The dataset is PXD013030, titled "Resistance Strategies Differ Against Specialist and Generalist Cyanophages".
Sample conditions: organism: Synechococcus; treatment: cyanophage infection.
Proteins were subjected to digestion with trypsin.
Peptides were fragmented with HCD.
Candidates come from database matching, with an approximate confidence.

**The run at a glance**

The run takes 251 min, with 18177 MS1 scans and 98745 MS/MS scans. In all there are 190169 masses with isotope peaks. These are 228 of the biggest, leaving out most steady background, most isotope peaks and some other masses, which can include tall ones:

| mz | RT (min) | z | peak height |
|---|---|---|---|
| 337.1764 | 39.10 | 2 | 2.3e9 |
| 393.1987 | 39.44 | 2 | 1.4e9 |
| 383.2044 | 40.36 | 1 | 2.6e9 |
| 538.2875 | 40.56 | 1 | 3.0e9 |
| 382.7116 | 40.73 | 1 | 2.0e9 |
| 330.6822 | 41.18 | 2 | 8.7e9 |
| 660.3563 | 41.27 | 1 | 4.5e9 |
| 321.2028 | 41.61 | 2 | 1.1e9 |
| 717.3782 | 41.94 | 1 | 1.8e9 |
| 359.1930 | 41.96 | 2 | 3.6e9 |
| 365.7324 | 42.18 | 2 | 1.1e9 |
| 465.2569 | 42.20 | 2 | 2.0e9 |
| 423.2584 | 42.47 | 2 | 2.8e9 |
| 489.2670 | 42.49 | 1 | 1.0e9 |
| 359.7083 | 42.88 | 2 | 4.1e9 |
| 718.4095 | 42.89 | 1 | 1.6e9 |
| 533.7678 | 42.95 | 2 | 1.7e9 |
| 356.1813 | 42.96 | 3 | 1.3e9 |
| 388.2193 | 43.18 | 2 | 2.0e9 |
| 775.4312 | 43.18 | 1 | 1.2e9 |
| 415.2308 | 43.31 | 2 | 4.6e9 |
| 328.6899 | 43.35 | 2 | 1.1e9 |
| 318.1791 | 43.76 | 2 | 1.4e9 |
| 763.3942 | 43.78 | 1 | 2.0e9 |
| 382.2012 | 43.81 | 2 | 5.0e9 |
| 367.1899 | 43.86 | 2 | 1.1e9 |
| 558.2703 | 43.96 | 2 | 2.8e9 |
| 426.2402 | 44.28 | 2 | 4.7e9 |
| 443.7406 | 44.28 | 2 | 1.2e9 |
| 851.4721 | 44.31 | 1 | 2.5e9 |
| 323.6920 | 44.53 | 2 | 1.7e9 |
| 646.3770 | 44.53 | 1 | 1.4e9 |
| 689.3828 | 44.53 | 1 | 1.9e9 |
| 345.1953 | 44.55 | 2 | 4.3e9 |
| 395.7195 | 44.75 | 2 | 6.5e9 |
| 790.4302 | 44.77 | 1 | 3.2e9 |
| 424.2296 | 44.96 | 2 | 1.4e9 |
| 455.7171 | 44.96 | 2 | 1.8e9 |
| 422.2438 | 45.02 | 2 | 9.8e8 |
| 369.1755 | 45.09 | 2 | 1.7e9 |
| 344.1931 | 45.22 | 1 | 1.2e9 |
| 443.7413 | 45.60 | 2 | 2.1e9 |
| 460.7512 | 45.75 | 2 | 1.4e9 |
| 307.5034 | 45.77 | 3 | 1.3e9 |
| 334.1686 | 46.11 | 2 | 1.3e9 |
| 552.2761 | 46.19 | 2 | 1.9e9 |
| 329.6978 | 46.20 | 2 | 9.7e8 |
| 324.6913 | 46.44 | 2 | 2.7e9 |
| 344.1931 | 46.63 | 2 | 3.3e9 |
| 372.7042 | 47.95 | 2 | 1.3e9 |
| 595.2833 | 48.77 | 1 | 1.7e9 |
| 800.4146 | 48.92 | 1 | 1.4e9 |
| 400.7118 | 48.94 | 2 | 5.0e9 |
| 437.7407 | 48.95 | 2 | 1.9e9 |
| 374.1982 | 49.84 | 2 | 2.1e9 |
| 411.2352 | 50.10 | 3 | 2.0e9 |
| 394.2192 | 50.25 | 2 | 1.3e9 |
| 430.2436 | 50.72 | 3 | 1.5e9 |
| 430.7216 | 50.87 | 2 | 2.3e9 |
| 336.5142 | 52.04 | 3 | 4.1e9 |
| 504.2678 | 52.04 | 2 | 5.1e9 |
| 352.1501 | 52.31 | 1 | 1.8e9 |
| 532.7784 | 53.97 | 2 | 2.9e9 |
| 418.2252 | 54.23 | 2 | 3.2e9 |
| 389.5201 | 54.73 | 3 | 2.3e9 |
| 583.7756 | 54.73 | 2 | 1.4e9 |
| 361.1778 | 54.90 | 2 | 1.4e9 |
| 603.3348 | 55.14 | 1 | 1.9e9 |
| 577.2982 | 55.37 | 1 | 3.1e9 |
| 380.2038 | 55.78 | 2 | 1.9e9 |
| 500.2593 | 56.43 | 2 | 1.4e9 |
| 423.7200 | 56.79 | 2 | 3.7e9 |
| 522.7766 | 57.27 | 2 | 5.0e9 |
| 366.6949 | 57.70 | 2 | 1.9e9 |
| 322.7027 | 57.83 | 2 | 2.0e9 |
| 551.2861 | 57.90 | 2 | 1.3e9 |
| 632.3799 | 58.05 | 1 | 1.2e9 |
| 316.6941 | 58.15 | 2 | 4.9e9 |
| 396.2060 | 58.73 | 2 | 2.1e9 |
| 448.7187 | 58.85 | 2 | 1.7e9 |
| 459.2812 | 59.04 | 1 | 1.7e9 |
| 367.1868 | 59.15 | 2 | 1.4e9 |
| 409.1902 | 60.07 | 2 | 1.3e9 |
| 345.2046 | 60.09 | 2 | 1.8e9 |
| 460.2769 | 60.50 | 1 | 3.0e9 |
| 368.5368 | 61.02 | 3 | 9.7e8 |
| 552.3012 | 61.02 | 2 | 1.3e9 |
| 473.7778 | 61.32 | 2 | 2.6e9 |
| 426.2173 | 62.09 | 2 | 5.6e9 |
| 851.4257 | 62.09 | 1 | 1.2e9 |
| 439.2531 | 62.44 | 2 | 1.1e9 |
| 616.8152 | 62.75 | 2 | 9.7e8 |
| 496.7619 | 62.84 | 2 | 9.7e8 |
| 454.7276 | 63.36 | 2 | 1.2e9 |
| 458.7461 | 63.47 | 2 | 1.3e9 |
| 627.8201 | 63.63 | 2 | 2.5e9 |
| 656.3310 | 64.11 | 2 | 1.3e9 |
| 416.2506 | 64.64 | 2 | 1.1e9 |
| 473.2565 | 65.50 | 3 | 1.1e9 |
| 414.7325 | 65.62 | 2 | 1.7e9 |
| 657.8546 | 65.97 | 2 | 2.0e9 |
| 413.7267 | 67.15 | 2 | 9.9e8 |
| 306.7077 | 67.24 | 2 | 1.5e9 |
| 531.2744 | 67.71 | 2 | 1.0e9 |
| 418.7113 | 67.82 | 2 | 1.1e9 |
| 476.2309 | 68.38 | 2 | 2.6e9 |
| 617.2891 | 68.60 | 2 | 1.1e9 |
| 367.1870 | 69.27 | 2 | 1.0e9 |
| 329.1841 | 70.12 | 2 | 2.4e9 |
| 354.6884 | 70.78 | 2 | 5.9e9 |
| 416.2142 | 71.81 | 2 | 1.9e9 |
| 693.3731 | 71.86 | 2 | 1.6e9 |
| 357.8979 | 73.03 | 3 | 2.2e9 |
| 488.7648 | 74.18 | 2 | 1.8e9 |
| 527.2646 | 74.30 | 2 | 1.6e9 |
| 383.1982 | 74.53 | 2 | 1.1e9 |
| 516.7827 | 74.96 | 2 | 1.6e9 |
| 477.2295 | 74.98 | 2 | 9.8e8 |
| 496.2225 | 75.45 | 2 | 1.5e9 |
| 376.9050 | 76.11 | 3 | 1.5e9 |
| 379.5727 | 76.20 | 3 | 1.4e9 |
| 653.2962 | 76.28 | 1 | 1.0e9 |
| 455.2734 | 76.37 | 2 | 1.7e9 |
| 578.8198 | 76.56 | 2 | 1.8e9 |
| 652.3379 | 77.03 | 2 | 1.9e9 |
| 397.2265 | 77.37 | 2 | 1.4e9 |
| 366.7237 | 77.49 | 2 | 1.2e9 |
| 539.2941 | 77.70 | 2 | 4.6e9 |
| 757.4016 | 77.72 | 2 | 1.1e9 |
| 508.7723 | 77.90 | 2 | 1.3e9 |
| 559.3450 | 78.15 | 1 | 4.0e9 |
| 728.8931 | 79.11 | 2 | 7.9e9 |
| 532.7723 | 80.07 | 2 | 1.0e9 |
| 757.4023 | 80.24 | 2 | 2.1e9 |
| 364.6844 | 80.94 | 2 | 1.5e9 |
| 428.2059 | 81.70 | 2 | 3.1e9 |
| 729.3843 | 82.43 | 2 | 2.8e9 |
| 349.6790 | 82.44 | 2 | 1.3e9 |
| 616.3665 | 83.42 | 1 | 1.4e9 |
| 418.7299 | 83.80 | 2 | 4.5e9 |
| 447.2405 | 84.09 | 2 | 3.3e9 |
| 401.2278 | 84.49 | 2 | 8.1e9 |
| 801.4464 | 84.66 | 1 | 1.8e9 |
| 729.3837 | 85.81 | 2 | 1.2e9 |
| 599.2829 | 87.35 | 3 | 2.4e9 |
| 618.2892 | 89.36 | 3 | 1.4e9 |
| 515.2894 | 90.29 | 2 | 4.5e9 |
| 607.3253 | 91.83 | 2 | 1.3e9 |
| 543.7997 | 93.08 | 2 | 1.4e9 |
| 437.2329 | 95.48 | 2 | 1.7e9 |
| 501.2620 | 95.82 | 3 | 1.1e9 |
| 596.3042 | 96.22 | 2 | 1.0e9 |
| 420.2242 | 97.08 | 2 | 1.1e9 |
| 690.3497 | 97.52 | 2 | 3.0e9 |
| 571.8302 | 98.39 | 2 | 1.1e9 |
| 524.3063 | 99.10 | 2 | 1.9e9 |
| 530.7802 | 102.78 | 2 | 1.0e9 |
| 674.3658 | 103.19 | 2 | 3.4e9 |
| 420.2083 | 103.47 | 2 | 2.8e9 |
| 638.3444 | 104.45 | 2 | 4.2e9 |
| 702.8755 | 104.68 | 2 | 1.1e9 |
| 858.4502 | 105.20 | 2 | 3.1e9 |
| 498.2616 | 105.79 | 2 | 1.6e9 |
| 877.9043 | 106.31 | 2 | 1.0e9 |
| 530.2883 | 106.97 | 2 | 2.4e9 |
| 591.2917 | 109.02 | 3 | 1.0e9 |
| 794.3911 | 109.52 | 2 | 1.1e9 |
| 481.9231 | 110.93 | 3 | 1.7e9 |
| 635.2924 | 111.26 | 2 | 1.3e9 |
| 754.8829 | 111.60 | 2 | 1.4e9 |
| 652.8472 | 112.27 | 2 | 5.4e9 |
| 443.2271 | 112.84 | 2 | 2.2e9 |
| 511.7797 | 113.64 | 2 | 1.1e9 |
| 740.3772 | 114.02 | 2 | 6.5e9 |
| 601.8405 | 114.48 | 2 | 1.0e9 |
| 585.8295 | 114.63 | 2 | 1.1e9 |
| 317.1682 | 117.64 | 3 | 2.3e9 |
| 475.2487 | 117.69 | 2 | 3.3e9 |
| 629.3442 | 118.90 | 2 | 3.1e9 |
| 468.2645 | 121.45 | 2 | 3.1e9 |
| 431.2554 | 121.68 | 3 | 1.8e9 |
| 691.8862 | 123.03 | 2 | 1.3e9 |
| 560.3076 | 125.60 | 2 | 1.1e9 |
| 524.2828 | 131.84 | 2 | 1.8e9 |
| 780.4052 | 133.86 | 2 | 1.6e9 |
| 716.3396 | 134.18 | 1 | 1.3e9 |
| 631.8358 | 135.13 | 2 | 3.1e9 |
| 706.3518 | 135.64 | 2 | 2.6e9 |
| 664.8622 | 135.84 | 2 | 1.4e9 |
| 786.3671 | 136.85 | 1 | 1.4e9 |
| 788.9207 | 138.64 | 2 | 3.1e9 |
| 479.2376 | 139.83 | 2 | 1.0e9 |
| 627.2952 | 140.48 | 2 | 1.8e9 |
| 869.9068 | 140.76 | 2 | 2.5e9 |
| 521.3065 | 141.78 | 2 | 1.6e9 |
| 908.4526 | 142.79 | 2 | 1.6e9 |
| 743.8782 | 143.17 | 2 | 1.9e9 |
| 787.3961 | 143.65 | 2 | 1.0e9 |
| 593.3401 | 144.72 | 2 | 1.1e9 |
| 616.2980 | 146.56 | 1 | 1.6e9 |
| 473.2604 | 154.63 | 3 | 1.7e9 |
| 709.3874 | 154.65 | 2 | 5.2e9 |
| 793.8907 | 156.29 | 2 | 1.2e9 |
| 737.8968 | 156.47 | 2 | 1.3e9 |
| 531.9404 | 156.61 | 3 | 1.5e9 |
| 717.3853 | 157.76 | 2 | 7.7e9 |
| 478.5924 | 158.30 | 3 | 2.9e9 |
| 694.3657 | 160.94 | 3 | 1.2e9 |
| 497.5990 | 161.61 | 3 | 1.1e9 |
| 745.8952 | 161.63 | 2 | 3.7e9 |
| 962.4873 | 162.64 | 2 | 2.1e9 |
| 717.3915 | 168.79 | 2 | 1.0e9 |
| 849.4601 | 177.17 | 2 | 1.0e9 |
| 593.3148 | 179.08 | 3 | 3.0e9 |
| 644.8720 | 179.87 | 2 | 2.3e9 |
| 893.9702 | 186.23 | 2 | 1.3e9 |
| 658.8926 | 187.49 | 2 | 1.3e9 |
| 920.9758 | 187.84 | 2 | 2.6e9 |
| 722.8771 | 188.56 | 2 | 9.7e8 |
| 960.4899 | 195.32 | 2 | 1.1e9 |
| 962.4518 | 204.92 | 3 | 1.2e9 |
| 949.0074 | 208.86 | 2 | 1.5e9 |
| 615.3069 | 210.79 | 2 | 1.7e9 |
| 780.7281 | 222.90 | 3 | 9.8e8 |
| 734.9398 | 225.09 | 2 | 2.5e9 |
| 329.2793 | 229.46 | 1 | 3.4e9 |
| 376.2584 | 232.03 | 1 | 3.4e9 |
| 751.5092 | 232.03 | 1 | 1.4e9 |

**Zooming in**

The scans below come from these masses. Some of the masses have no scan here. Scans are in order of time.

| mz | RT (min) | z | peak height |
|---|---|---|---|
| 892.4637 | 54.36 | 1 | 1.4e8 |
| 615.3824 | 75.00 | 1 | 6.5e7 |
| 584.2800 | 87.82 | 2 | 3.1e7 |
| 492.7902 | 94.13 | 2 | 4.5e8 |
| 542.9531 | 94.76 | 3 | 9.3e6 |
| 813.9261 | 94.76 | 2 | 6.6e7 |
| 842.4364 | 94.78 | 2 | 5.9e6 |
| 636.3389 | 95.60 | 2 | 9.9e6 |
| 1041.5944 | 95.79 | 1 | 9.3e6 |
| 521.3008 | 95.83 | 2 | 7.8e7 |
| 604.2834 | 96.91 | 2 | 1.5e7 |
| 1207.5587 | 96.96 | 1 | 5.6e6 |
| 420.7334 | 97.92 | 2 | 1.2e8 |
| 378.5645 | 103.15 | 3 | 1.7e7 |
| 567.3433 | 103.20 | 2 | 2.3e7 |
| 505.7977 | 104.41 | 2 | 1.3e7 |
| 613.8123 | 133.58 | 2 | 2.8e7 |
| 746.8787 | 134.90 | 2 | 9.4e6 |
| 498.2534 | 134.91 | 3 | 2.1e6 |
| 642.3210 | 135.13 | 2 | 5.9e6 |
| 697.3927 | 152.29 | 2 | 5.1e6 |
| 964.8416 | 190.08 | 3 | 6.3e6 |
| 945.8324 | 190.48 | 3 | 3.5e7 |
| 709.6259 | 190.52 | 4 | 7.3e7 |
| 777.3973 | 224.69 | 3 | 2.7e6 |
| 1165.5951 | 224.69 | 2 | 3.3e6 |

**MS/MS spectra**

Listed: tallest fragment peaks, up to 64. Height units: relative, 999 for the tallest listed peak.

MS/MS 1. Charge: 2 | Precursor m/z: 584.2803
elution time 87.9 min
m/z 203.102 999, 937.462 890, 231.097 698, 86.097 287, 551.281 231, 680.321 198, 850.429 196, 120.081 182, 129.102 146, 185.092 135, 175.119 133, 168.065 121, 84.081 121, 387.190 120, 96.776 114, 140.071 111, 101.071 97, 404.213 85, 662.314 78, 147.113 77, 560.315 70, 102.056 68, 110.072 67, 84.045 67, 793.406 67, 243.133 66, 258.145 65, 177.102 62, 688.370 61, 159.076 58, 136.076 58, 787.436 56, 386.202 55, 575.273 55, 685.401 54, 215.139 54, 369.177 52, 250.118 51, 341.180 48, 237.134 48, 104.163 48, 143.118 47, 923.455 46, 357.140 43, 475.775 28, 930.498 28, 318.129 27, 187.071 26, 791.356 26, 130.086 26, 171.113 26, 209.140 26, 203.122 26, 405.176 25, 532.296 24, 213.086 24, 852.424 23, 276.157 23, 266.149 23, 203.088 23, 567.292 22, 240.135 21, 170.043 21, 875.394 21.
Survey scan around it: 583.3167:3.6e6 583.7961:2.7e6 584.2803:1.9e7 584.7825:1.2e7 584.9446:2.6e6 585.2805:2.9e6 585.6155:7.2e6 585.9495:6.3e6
Explained peaks: 147.113 = y1, 276.157 = y2, 404.213 = y3, 551.281 = y4, 680.321 = y5, 793.406 = y6, 850.429 = y7, 937.462 = y8, 231.097 = b2, 318.129 = b3, 129.102 = y1-H2O, 130.086 = y1-NH3, 258.145 = y2-H2O, 386.202 = y3-H2O, 387.190 = y3-NH3, 662.314 = y5-H2O, 213.086 = b2-H2O, 357.140 = b4-H2O, 203.102 = a2, 575.273 = p-H2O 2+, 143.118 = internal GL-CO, 171.113 = internal GL, 215.139 = internal LE-CO, 243.133 = internal LE, 405.176 = internal EFQ, 84.045 = immonium E-H2O, 84.081 = immonium K-NH3, 86.097 = immonium L/I, 101.071 = immonium Q, 102.056 = immonium E, 120.081 = immonium F
Peptide matches:
#1 TESGLEFQEK (prob. 99%)

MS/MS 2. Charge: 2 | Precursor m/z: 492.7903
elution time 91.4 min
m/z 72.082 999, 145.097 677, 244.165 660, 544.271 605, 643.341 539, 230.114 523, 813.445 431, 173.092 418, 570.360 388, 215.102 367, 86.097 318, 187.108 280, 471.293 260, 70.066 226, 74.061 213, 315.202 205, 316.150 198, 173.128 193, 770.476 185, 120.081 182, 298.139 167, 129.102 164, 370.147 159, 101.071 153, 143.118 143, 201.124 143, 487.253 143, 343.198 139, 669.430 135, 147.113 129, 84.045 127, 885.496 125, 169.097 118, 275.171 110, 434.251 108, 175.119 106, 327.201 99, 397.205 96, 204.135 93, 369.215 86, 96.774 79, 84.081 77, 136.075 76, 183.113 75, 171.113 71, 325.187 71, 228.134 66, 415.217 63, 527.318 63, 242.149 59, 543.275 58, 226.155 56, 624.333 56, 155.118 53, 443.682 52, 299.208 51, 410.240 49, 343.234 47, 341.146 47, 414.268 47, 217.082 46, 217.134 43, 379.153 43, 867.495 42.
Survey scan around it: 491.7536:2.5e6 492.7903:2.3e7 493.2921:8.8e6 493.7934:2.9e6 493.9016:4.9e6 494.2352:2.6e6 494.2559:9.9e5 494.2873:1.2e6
Explained peaks: 147.113 = y1, 244.165 = y2, 343.234 = y3, 414.268 = y4, 471.293 = y5, 570.360 = y6, 669.430 = y7, 770.476 = y8, 885.496 = y9, 215.102 = b2, 316.150 = b3, 415.217 = b4, 129.102 = y1-H2O, 226.155 = y2-H2O, 867.495 = y9-H2O, 434.251 = y9-H2O 2+, 298.139 = b3-H2O, 397.205 = b4-H2O, 624.333 = b7-H2O, 187.108 = a2, 228.134 = internal VGA, 325.187 = internal GAVP, 327.201 = internal VVGA, 70.066 = immonium P, 72.082 = immonium V, 74.061 = immonium T, 84.081 = immonium K-NH3
Peptide matches:
#1 VDTVVGAVPK (prob. 99%)

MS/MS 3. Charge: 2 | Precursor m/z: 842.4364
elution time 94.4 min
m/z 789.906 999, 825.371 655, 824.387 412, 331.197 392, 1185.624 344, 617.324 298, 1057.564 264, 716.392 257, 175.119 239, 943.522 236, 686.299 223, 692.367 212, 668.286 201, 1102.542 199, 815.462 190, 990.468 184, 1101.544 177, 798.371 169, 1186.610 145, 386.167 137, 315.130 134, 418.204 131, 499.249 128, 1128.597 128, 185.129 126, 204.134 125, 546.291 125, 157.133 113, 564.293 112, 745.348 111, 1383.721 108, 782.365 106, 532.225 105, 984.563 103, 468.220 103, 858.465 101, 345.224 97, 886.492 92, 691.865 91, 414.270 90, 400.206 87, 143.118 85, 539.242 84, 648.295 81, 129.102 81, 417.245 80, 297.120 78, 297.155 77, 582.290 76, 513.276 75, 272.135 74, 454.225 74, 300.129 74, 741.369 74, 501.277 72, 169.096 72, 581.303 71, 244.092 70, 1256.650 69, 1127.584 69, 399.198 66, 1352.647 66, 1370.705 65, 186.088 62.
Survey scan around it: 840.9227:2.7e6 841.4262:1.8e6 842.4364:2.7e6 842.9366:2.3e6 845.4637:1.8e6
Explained peaks: no assignments
Peptide matches: not identified

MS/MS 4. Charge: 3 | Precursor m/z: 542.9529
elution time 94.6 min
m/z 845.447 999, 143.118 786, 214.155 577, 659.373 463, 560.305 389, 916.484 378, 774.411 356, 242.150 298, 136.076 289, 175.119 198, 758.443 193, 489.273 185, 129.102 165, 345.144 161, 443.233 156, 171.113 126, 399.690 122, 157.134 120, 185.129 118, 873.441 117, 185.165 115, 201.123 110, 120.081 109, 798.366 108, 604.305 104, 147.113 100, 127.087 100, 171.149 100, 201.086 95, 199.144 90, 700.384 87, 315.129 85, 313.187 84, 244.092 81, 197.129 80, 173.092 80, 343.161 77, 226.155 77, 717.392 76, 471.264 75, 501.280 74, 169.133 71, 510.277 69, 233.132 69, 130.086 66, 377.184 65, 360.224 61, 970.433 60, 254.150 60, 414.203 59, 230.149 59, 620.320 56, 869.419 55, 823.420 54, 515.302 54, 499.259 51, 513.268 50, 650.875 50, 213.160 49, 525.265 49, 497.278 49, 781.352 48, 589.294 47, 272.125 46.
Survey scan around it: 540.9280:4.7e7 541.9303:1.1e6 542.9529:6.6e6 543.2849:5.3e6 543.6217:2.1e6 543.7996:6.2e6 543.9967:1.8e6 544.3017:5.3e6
Explained peaks: 147.113 = y1, 360.224 = y3, 489.273 = y4, 560.305 = y5, 659.373 = y6, 758.443 = y7, 185.129 = b2, 499.259 = b5, 798.366 = b9, 869.419 = b10, 129.102 = y1-H2O, 130.086 = y1-NH3, 781.352 = b9-NH3, 157.134 = a2, 315.129 = internal AEN, 343.161 = internal ENV
Peptide matches:
#1 IAENAGANGAVVAENVK (prob. 99%)

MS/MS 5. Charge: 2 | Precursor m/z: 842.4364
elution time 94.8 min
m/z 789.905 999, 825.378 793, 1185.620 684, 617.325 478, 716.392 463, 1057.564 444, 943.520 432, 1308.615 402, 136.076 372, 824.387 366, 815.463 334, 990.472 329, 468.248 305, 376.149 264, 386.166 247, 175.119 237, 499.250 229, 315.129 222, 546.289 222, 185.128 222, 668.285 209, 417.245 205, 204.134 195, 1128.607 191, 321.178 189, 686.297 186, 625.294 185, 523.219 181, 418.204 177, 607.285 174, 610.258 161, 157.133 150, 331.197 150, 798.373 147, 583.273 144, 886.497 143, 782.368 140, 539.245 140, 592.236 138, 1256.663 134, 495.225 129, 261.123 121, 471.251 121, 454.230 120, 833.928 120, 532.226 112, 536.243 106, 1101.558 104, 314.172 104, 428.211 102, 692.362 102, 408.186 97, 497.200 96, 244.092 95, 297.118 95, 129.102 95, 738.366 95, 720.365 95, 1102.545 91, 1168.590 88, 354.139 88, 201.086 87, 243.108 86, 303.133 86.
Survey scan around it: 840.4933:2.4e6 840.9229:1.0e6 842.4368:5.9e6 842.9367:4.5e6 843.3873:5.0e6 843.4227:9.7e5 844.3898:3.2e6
Explained peaks: no assignments
Peptide matches: no peptide assigned

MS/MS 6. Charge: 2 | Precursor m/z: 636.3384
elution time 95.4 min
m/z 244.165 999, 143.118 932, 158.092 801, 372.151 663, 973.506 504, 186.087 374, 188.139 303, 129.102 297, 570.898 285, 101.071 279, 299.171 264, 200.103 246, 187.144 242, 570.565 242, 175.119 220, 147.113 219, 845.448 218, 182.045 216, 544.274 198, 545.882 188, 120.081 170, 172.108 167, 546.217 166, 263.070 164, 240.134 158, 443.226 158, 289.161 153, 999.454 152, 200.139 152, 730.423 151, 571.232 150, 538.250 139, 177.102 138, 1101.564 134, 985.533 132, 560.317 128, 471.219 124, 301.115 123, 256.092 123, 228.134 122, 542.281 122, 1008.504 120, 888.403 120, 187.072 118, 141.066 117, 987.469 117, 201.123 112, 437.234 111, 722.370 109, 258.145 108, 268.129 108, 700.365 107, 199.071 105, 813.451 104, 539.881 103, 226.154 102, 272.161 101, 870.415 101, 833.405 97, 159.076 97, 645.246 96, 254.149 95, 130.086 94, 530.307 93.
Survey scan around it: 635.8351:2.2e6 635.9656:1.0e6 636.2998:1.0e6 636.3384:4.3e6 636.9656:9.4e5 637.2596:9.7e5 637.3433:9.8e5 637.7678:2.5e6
Explained peaks: 175.119 = y1, 289.161 = y3, 530.307 = y5, 730.423 = y7, 845.448 = y8, 973.506 = y9, 1101.564 = y10, 299.171 = b2, 158.092 = y1-NH3, 542.281 = y10-H2O 2+, 143.118 = a1, 228.134 = internal LGG, 372.151 = internal QQD, 101.071 = immonium Q
Peptide matches:
#1 (+57.02)-LQQDSIQLGGR (prob. 85%)
#2 another sequence or form (prob. 15%)

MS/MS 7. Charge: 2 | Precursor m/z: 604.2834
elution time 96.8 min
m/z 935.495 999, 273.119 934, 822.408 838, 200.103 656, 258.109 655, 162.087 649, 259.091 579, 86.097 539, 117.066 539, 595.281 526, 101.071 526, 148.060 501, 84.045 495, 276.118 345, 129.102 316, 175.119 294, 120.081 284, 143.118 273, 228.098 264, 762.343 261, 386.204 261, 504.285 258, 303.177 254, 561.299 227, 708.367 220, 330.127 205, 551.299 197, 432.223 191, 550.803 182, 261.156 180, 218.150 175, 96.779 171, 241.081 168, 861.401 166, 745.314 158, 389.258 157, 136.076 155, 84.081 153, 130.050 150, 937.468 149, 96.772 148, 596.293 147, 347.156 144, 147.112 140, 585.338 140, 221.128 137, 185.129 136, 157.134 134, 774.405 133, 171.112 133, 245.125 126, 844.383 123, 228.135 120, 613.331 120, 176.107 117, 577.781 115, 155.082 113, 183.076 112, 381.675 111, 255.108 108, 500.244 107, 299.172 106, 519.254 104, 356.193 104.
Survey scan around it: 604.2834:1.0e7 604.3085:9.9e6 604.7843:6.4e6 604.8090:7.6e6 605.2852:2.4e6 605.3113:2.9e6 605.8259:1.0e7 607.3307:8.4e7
Explained peaks: 148.060 = y1, 276.118 = y2, 347.156 = y3, 185.129 = b2, 356.193 = b4, 519.254 = b5, 762.343 = b7, 861.401 = b8, 130.050 = y1-H2O, 258.109 = y2-H2O, 259.091 = y2-NH3, 330.127 = y3-NH3, 745.314 = b7-NH3, 844.383 = b8-NH3, 157.134 = a2, 595.281 = p-H2O 2+, 299.172 = internal QVA, 84.045 = immonium E-H2O, 86.097 = immonium L/I, 101.071 = immonium Q, 136.076 = immonium Y
Peptide matches:
#1 LAGNYDQVAQE (prob. 99%)

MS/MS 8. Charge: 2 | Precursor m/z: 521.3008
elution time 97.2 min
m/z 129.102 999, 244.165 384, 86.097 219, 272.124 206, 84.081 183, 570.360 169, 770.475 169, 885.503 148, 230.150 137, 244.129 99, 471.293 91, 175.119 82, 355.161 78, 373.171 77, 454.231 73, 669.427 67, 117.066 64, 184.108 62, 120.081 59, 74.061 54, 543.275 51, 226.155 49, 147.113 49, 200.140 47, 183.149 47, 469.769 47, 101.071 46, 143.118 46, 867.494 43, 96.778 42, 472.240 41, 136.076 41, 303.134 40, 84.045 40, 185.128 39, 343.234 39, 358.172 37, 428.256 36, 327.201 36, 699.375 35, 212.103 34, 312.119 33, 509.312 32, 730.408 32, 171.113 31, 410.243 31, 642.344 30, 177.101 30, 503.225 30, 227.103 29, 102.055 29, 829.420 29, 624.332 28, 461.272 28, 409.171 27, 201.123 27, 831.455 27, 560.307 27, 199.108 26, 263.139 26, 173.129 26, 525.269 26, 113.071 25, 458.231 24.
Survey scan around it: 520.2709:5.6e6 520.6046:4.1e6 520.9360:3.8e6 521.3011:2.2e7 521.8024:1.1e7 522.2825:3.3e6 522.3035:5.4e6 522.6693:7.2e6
Compared with scan 2, this peptide measures about 57.02 Da heavier. Recurring here: that scan's y1, y2, y3, y5, y6, y7, y8 and y9. Shifted by that mass: that scan's b2 to 272.124, b3 to 373.171, b4 to 472.240.
Explained peaks: 147.113 = y1, 244.165 = y2, 343.234 = y3, 471.293 = y5, 570.360 = y6, 669.427 = y7, 770.475 = y8, 885.503 = y9, 272.124 = b2, 373.171 = b3, 472.240 = b4, 226.155 = y2-H2O, 867.494 = y9-H2O, 355.161 = b3-H2O, 454.231 = b4-H2O, 129.102 = a1, 244.129 = a2, 143.118 = internal AV-CO, 171.113 = internal AV, 173.129 = internal TV-CO, 201.123 = internal TV, 327.201 = internal VVGA, 74.061 = immonium T, 84.081 = immonium K-NH3
Peptide matches:
#1 (+57.02)-VDTVVGAVPK (prob. 85%)
#2 another sequence or form (prob. 15%)

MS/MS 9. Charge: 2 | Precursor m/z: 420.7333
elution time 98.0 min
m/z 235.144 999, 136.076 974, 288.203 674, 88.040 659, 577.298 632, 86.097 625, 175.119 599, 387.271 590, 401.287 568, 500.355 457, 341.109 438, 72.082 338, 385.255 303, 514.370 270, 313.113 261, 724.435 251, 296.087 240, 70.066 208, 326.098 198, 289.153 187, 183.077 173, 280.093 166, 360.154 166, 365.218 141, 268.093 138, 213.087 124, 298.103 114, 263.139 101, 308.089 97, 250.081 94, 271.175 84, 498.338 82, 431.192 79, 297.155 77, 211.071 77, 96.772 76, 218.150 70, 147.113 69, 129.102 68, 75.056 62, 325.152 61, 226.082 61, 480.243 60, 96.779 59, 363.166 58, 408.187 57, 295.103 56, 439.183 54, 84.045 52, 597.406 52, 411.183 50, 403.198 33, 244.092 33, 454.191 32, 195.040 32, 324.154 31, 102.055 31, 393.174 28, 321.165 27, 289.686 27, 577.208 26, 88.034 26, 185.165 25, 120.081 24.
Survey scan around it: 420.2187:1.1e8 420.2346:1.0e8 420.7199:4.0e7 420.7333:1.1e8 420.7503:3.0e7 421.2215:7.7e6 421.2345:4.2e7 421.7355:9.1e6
Explained peaks: 175.119 = y1, 288.203 = y2, 387.271 = y3, 500.355 = y4, 365.218 = y6 2+, 226.082 = b2, 341.109 = b3, 454.191 = b4, 271.175 = y2-NH3, 84.045 = a1, 313.113 = a3, 72.082 = immonium V, 86.097 = immonium L/I, 88.040 = immonium D
Peptide matches:
#1 (-17.03)-QNDLVIR (prob. 99%)

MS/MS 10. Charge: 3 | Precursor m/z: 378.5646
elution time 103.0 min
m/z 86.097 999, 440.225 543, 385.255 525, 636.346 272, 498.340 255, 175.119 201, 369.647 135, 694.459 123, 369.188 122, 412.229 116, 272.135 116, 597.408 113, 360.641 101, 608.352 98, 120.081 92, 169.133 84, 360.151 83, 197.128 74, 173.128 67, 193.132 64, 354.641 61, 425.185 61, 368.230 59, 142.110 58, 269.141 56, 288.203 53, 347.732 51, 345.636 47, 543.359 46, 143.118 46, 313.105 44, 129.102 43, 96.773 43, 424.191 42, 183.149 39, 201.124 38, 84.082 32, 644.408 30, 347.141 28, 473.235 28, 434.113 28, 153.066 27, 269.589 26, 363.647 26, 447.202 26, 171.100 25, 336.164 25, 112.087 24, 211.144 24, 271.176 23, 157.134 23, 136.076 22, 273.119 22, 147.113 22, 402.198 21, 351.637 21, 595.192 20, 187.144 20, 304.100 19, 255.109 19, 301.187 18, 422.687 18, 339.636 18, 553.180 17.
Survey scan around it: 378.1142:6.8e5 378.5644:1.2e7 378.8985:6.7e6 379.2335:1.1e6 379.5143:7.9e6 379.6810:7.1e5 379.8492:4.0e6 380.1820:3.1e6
Explained peaks: 175.119 = y1, 288.203 = y2, 385.255 = y3, 193.132 = y3 2+, 498.340 = y4, 597.408 = y5, 694.459 = y6, 347.732 = y6 2+, 272.135 = b2, 369.188 = b3, 440.225 = b4, 269.141 = b5 2+, 636.346 = b6, 271.176 = y2-NH3, 368.230 = y3-NH3, 255.109 = b2-NH3, 412.229 = a4, 608.352 = a6, 169.133 = internal PV-CO, 183.149 = internal LP-CO, 197.128 = internal PV, 211.144 = internal LP, 86.097 = immonium L/I, 112.087 = immonium R-NH3
Peptide matches:
#1 RDPAPVLPLR (prob. 99%)

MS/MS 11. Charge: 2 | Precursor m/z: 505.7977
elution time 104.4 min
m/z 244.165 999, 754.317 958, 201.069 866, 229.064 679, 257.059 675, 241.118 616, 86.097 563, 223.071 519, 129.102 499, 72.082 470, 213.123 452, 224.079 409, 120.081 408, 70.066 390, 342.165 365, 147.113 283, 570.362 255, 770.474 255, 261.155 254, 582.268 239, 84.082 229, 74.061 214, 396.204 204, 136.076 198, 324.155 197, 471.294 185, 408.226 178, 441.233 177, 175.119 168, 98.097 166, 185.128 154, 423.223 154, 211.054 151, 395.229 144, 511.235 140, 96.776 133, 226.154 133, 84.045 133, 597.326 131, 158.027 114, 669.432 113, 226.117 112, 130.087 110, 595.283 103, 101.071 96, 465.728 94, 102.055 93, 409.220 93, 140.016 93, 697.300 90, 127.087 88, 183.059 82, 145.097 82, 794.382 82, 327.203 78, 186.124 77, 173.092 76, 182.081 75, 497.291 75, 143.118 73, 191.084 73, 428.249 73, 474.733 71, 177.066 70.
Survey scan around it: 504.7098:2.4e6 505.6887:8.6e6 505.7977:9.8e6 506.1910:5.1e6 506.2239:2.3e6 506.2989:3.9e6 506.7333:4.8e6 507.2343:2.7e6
Against scan 2, the neutral mass is about 26.01 Da heavier. Recurring here: scan 2's y1, y2, y5, y6, y7 and y8. Moved by the same mass: that scan's b2 to 241.118, b3 to 342.165, b4 to 441.233.
Explained peaks: 147.113 = y1, 244.165 = y2, 471.294 = y5, 570.362 = y6, 669.432 = y7, 770.474 = y8, 241.118 = b2, 342.165 = b3, 441.233 = b4, 597.326 = b6, 129.102 = y1-H2O, 130.087 = y1-NH3, 226.154 = y2-H2O, 324.155 = b3-H2O, 423.223 = b4-H2O, 98.097 = a1, 213.123 = a2, 327.203 = internal VVGA, 70.066 = immonium P, 72.082 = immonium V, 74.061 = immonium T, 84.082 = immonium K-NH3
Peptide matches:
#1 (+26.02)-VDTVVGAVPK (prob. 90%)

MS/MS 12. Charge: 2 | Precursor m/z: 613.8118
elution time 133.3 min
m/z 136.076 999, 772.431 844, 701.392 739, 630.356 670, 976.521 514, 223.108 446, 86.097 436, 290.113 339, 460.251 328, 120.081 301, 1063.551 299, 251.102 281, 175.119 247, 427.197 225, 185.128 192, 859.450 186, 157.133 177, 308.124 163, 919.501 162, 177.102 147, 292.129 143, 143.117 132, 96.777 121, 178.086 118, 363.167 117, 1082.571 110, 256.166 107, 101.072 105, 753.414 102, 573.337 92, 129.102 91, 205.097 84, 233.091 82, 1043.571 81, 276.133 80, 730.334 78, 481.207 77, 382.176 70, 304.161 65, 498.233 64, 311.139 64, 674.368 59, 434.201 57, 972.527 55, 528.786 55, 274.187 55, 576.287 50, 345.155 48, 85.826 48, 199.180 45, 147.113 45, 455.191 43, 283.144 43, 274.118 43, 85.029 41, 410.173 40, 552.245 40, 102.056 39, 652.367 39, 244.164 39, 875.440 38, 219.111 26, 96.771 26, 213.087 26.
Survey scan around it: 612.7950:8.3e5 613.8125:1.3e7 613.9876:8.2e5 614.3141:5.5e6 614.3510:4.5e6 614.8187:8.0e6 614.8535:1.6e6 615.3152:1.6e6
Explained peaks: 175.119 = y1, 304.161 = y2, 460.251 = y4, 573.337 = y5, 630.356 = y6, 701.392 = y7, 772.431 = y8, 919.501 = y9, 976.521 = y10, 1063.551 = y11, 251.102 = b2, 308.124 = b3, 455.191 = b4, 233.091 = b2-H2O, 290.113 = b3-H2O, 223.108 = a2, 427.197 = a4, 177.102 = internal GF-CO, 205.097 = internal GF, 219.111 = internal FA, 274.118 = internal SGF-H2O, 276.133 = internal GFA, 292.129 = internal SGF, 363.167 = internal SGFA, 86.097 = immonium L/I, 102.056 = immonium E, 120.081 = immonium F, 136.076 = immonium Y
Peptide matches:
#1 YSGFAAGLGVER (prob. 99%)

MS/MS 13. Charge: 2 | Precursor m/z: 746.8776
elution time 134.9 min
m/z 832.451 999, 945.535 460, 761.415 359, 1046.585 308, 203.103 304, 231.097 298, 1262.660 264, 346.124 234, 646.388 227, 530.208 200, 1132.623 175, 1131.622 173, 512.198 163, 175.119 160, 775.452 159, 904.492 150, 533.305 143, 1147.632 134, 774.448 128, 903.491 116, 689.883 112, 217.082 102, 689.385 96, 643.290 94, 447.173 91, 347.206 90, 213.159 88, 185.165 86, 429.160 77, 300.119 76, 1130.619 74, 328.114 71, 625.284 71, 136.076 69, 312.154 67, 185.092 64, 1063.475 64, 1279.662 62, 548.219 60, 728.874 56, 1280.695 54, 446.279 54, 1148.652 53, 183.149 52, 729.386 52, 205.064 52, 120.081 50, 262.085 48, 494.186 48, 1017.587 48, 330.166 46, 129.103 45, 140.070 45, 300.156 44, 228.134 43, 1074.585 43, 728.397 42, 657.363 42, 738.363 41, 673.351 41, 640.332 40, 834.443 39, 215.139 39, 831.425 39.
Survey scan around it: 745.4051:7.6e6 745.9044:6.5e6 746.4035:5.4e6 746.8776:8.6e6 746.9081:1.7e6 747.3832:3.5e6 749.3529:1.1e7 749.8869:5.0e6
Explained peaks: 175.119 = y1, 347.206 = y3, 533.305 = y5, 646.388 = y6, 761.415 = y7, 832.451 = y8, 945.535 = y9, 1046.585 = y10, 1147.632 = y11, 1262.660 = y12, 231.097 = b2, 346.124 = b3, 447.173 = b4, 548.219 = b5, 328.114 = b3-H2O, 429.160 = b4-H2O, 530.208 = b5-H2O, 643.290 = b6-H2O, 203.103 = a2, 738.363 = p-NH3 2+, 215.139 = internal TI, 217.082 = internal DT, 300.156 = internal IAD
Peptide matches:
#1 TEDTTIADLSVATR (prob. 99%)

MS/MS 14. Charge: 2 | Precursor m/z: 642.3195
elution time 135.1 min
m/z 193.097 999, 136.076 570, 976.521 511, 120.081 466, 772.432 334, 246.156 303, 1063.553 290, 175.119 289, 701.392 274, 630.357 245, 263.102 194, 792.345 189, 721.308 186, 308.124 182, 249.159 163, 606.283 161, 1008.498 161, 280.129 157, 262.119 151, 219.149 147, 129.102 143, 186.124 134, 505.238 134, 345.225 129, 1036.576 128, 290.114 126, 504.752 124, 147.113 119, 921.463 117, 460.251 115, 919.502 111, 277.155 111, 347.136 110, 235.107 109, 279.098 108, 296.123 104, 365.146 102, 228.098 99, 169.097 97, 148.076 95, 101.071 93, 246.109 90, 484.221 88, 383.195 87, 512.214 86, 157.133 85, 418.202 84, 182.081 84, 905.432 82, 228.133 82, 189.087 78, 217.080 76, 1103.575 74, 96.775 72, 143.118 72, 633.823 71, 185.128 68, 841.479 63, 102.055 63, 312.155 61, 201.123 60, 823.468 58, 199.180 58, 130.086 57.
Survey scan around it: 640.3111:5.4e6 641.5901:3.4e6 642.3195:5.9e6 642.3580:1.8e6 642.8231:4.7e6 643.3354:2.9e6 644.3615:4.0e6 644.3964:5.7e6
Against scan 12, the neutral mass is about 57.02 Da heavier. Shared peaks include that scan's y1, y4, y6, y7, y8, y9, y10 and y11. Moved by the same mass: scan 12's b2 to 308.124, b3 to 365.146, b4 to 512.214.
Explained peaks: 175.119 = y1, 460.251 = y4, 630.357 = y6, 701.392 = y7, 772.432 = y8, 919.502 = y9, 976.521 = y10, 1063.553 = y11, 308.124 = b2, 365.146 = b3, 512.214 = b4, 290.114 = b2-H2O, 347.136 = b3-H2O, 193.097 = a1, 280.129 = a2, 484.221 = a4, 228.133 = internal GLG, 102.055 = immonium E, 120.081 = immonium F, 136.076 = immonium Y
Peptide matches:
#1 (+57.02)-YSGFAAGLGVER (prob. 85%)
#2 another sequence or form (prob. 15%)

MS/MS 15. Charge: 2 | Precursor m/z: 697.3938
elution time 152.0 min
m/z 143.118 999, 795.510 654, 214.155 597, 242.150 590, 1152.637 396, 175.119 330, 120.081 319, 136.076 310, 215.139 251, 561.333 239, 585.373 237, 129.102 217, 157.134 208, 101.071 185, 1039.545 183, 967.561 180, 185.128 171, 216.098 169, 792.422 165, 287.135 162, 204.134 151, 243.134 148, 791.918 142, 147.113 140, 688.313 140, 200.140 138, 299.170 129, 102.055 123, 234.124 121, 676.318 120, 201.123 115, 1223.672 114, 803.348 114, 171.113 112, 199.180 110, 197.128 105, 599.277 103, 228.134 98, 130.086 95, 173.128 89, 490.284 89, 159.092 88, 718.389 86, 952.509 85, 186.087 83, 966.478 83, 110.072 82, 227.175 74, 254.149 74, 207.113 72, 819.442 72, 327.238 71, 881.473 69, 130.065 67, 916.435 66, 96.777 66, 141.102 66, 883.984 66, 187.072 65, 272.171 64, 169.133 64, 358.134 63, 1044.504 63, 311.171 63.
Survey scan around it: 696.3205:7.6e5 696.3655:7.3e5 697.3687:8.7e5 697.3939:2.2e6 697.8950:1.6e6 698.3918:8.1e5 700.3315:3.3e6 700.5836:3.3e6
Explained peaks: 175.119 = y1, 585.373 = y5, 795.510 = y7, 967.561 = y9, 1152.637 = y11, 1223.672 = y12, 171.113 = b1, 242.150 = b2, 299.170 = b3, 599.277 = b6, 143.118 = a1, 214.155 = a2, 173.128 = internal LS-CO, 186.087 = internal GQ, 201.123 = internal LS, 358.134 = internal GQGD, 101.071 = immonium Q
Peptide matches:
#1 (+57.02)-LAGQGDPLPLSLR (prob. 80%)
#2 another sequence or form (prob. 20%)

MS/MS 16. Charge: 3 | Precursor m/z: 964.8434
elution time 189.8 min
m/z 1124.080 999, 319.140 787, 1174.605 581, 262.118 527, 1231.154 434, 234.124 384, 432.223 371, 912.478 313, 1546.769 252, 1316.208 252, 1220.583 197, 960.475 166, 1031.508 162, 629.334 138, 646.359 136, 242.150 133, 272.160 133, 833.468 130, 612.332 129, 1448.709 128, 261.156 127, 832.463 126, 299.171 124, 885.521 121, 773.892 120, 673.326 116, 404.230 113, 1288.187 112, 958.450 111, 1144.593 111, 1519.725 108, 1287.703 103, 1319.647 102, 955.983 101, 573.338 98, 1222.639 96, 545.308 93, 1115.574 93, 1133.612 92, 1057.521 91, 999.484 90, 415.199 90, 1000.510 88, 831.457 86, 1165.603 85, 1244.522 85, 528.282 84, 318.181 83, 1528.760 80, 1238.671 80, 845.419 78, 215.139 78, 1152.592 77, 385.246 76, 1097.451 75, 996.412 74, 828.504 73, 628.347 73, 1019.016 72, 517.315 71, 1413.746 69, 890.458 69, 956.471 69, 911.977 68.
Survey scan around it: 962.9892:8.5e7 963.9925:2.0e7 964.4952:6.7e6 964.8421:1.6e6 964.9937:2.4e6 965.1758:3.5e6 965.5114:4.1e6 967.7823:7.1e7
Explained peaks: no assignments
Peptide matches: unassigned

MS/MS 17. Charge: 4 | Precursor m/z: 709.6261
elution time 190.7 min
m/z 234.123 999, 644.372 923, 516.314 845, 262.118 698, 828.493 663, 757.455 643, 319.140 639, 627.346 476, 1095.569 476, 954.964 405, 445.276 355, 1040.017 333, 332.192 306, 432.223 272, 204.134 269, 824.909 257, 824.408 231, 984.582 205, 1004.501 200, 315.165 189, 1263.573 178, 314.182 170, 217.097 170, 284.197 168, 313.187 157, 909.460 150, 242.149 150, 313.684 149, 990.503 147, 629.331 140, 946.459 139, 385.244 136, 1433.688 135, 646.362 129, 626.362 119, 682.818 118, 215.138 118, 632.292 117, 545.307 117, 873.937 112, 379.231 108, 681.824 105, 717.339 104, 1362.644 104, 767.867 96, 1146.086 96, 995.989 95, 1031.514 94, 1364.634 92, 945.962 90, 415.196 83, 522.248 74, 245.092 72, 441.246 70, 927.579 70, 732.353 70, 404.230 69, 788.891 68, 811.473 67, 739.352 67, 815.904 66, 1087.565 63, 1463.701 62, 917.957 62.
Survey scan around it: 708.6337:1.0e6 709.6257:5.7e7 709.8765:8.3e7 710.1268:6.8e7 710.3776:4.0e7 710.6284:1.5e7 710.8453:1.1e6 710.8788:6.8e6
Explained peaks: 204.134 = y2, 332.192 = y3, 445.276 = y4, 516.314 = y5, 644.372 = y6, 757.455 = y7, 379.231 = y7 2+, 828.493 = y8, 984.582 = y10, 990.503 = y18 2+, 1095.569 = y20 2+, 1146.086 = y21 2+, 262.118 = b2, 319.140 = b3, 432.223 = b4, 545.307 = b5, 954.964 = b17 2+, 1004.501 = b18 2+, 1040.017 = b19 2+, 314.182 = y3-H2O, 315.165 = y3-NH3, 627.346 = y6-NH3, 811.473 = y8-NH3, 245.092 = b2-NH3, 415.196 = b4-NH3, 629.331 = b6-NH3, 945.962 = b17-H2O 2+, 946.459 = b17-NH3 2+, 995.989 = b18-NH3 2+, 234.123 = a2, 404.230 = a4, 215.138 = internal LT, 242.149 = internal LQ, 284.197 = internal GLL, 313.187 = internal ALQ, 385.244 = internal GLLT, 441.246 = internal QALQ
Peptide matches:
#1 NFGLLTPIEQHHAETYGVALQALQGK (prob. 99%)

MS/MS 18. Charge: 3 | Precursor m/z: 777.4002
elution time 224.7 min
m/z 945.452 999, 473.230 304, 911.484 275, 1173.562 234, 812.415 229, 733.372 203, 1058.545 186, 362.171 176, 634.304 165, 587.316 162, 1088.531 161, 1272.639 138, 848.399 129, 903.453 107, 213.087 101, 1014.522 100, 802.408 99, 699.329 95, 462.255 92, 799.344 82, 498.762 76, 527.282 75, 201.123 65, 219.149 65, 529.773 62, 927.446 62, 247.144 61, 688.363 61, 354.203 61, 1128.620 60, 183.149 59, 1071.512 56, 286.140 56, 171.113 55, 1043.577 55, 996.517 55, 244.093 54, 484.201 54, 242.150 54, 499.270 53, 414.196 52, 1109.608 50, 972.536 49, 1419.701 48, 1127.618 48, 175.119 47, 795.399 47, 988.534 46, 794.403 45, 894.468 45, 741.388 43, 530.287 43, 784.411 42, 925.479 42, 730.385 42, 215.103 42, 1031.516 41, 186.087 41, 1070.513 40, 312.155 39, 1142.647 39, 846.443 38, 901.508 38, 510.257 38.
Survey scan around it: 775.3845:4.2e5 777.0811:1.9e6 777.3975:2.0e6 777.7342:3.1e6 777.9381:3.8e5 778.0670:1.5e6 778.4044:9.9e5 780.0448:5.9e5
Explained peaks: 462.255 = y4, 634.304 = y6, 733.372 = y7, 848.399 = y8, 945.452 = y9, 473.230 = y9 2+, 529.773 = y10 2+, 1173.562 = y11, 1419.701 = y13, 171.113 = b2, 286.140 = b3, 414.196 = b4, 527.282 = b5, 699.329 = b7, 812.415 = b8, 911.484 = b9, 1058.545 = b10, 1272.639 = b12, 927.446 = y9-H2O, 510.257 = b5-NH3, 794.403 = b8-H2O, 201.123 = internal SL, 213.087 = internal PD, 215.103 = internal VD, 219.149 = internal VF-CO, 242.150 = internal QL, 244.093 = internal DQ, 247.144 = internal VF, 312.155 = internal PDV, 362.171 = internal FVD, 484.201 = internal PDVGD
Peptide matches:
#1 AVDQLGDIVFVDLPDVGDSLDK (prob. 99%)

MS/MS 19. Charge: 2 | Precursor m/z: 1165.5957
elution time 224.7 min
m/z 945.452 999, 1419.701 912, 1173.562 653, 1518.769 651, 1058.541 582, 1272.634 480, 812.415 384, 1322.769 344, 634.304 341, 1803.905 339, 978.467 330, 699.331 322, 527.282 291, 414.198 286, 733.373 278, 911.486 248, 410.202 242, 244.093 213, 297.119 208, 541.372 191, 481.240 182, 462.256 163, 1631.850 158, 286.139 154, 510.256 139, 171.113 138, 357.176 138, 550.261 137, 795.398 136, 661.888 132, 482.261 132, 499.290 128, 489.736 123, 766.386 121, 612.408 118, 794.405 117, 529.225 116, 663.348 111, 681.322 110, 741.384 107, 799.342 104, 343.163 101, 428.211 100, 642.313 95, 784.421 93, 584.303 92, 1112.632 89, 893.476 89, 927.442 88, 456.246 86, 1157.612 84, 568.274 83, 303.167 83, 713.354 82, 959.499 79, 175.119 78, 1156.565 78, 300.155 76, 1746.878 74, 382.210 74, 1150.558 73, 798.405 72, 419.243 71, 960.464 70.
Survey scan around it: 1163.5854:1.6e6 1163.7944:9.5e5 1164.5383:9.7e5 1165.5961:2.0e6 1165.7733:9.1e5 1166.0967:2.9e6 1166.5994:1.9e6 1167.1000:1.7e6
Same neutral mass as scan 18, at another charge and at about the same time. The peaks in common include scan 18's b8, b9, y4, y6, y7, y9, y11 and y13.
Explained peaks: 462.256 = y4, 634.304 = y6, 733.373 = y7, 945.452 = y9, 1173.562 = y11, 1419.701 = y13, 1518.769 = y14, 1631.850 = y15, 1746.878 = y16, 1803.905 = y17, 171.113 = b2, 286.139 = b3, 414.198 = b4, 527.282 = b5, 584.303 = b6, 699.331 = b7, 812.415 = b8, 911.486 = b9, 1157.612 = b11, 927.442 = y9-H2O, 510.256 = b5-NH3, 681.322 = b7-H2O, 794.405 = b8-H2O, 893.476 = b9-H2O, 499.290 = a5, 784.421 = a8, 244.093 = internal DQ, 343.163 = internal VDQ, 357.176 = internal DQL, 456.246 = internal VDQL
Peptide matches:
#1 AVDQLGDIVFVDLPDVGDSLDK (prob. 99%)

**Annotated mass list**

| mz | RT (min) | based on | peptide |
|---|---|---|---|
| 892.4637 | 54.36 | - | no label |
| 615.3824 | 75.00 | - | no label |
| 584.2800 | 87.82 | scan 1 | TESGLEFQEK |
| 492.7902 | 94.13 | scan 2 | VDTVVGAVPK |
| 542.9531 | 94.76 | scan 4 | IAENAGANGAVVAENVK |
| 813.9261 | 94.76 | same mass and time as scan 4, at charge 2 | IAENAGANGAVVAENVK |
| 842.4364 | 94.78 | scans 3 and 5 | no label |
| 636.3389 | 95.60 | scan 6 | (+57.02)-LQQDSIQLGGR |
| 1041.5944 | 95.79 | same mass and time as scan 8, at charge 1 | (+57.02)-VDTVVGAVPK |
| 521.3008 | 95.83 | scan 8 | (+57.02)-VDTVVGAVPK |
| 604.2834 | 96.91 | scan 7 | LAGNYDQVAQE |
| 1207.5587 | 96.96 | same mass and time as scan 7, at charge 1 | LAGNYDQVAQE |
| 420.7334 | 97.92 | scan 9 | (-17.03)-QNDLVIR |
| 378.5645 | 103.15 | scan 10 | RDPAPVLPLR |
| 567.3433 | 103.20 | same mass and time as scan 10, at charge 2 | RDPAPVLPLR |
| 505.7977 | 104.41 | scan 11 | (+26.02)-VDTVVGAVPK |
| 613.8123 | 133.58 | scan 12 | YSGFAAGLGVER |
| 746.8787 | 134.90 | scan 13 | TEDTTIADLSVATR |
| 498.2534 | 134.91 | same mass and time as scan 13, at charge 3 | TEDTTIADLSVATR |
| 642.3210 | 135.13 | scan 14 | (+57.02)-YSGFAAGLGVER |
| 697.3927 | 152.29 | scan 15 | (+57.02)-LAGQGDPLPLSLR (uncertain) |
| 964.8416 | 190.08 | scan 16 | no label |
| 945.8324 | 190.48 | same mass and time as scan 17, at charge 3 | NFGLLTPIEQHHAETYGVALQALQGK |
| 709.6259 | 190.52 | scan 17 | NFGLLTPIEQHHAETYGVALQALQGK |
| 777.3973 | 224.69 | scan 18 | AVDQLGDIVFVDLPDVGDSLDK |
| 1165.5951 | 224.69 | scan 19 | AVDQLGDIVFVDLPDVGDSLDK |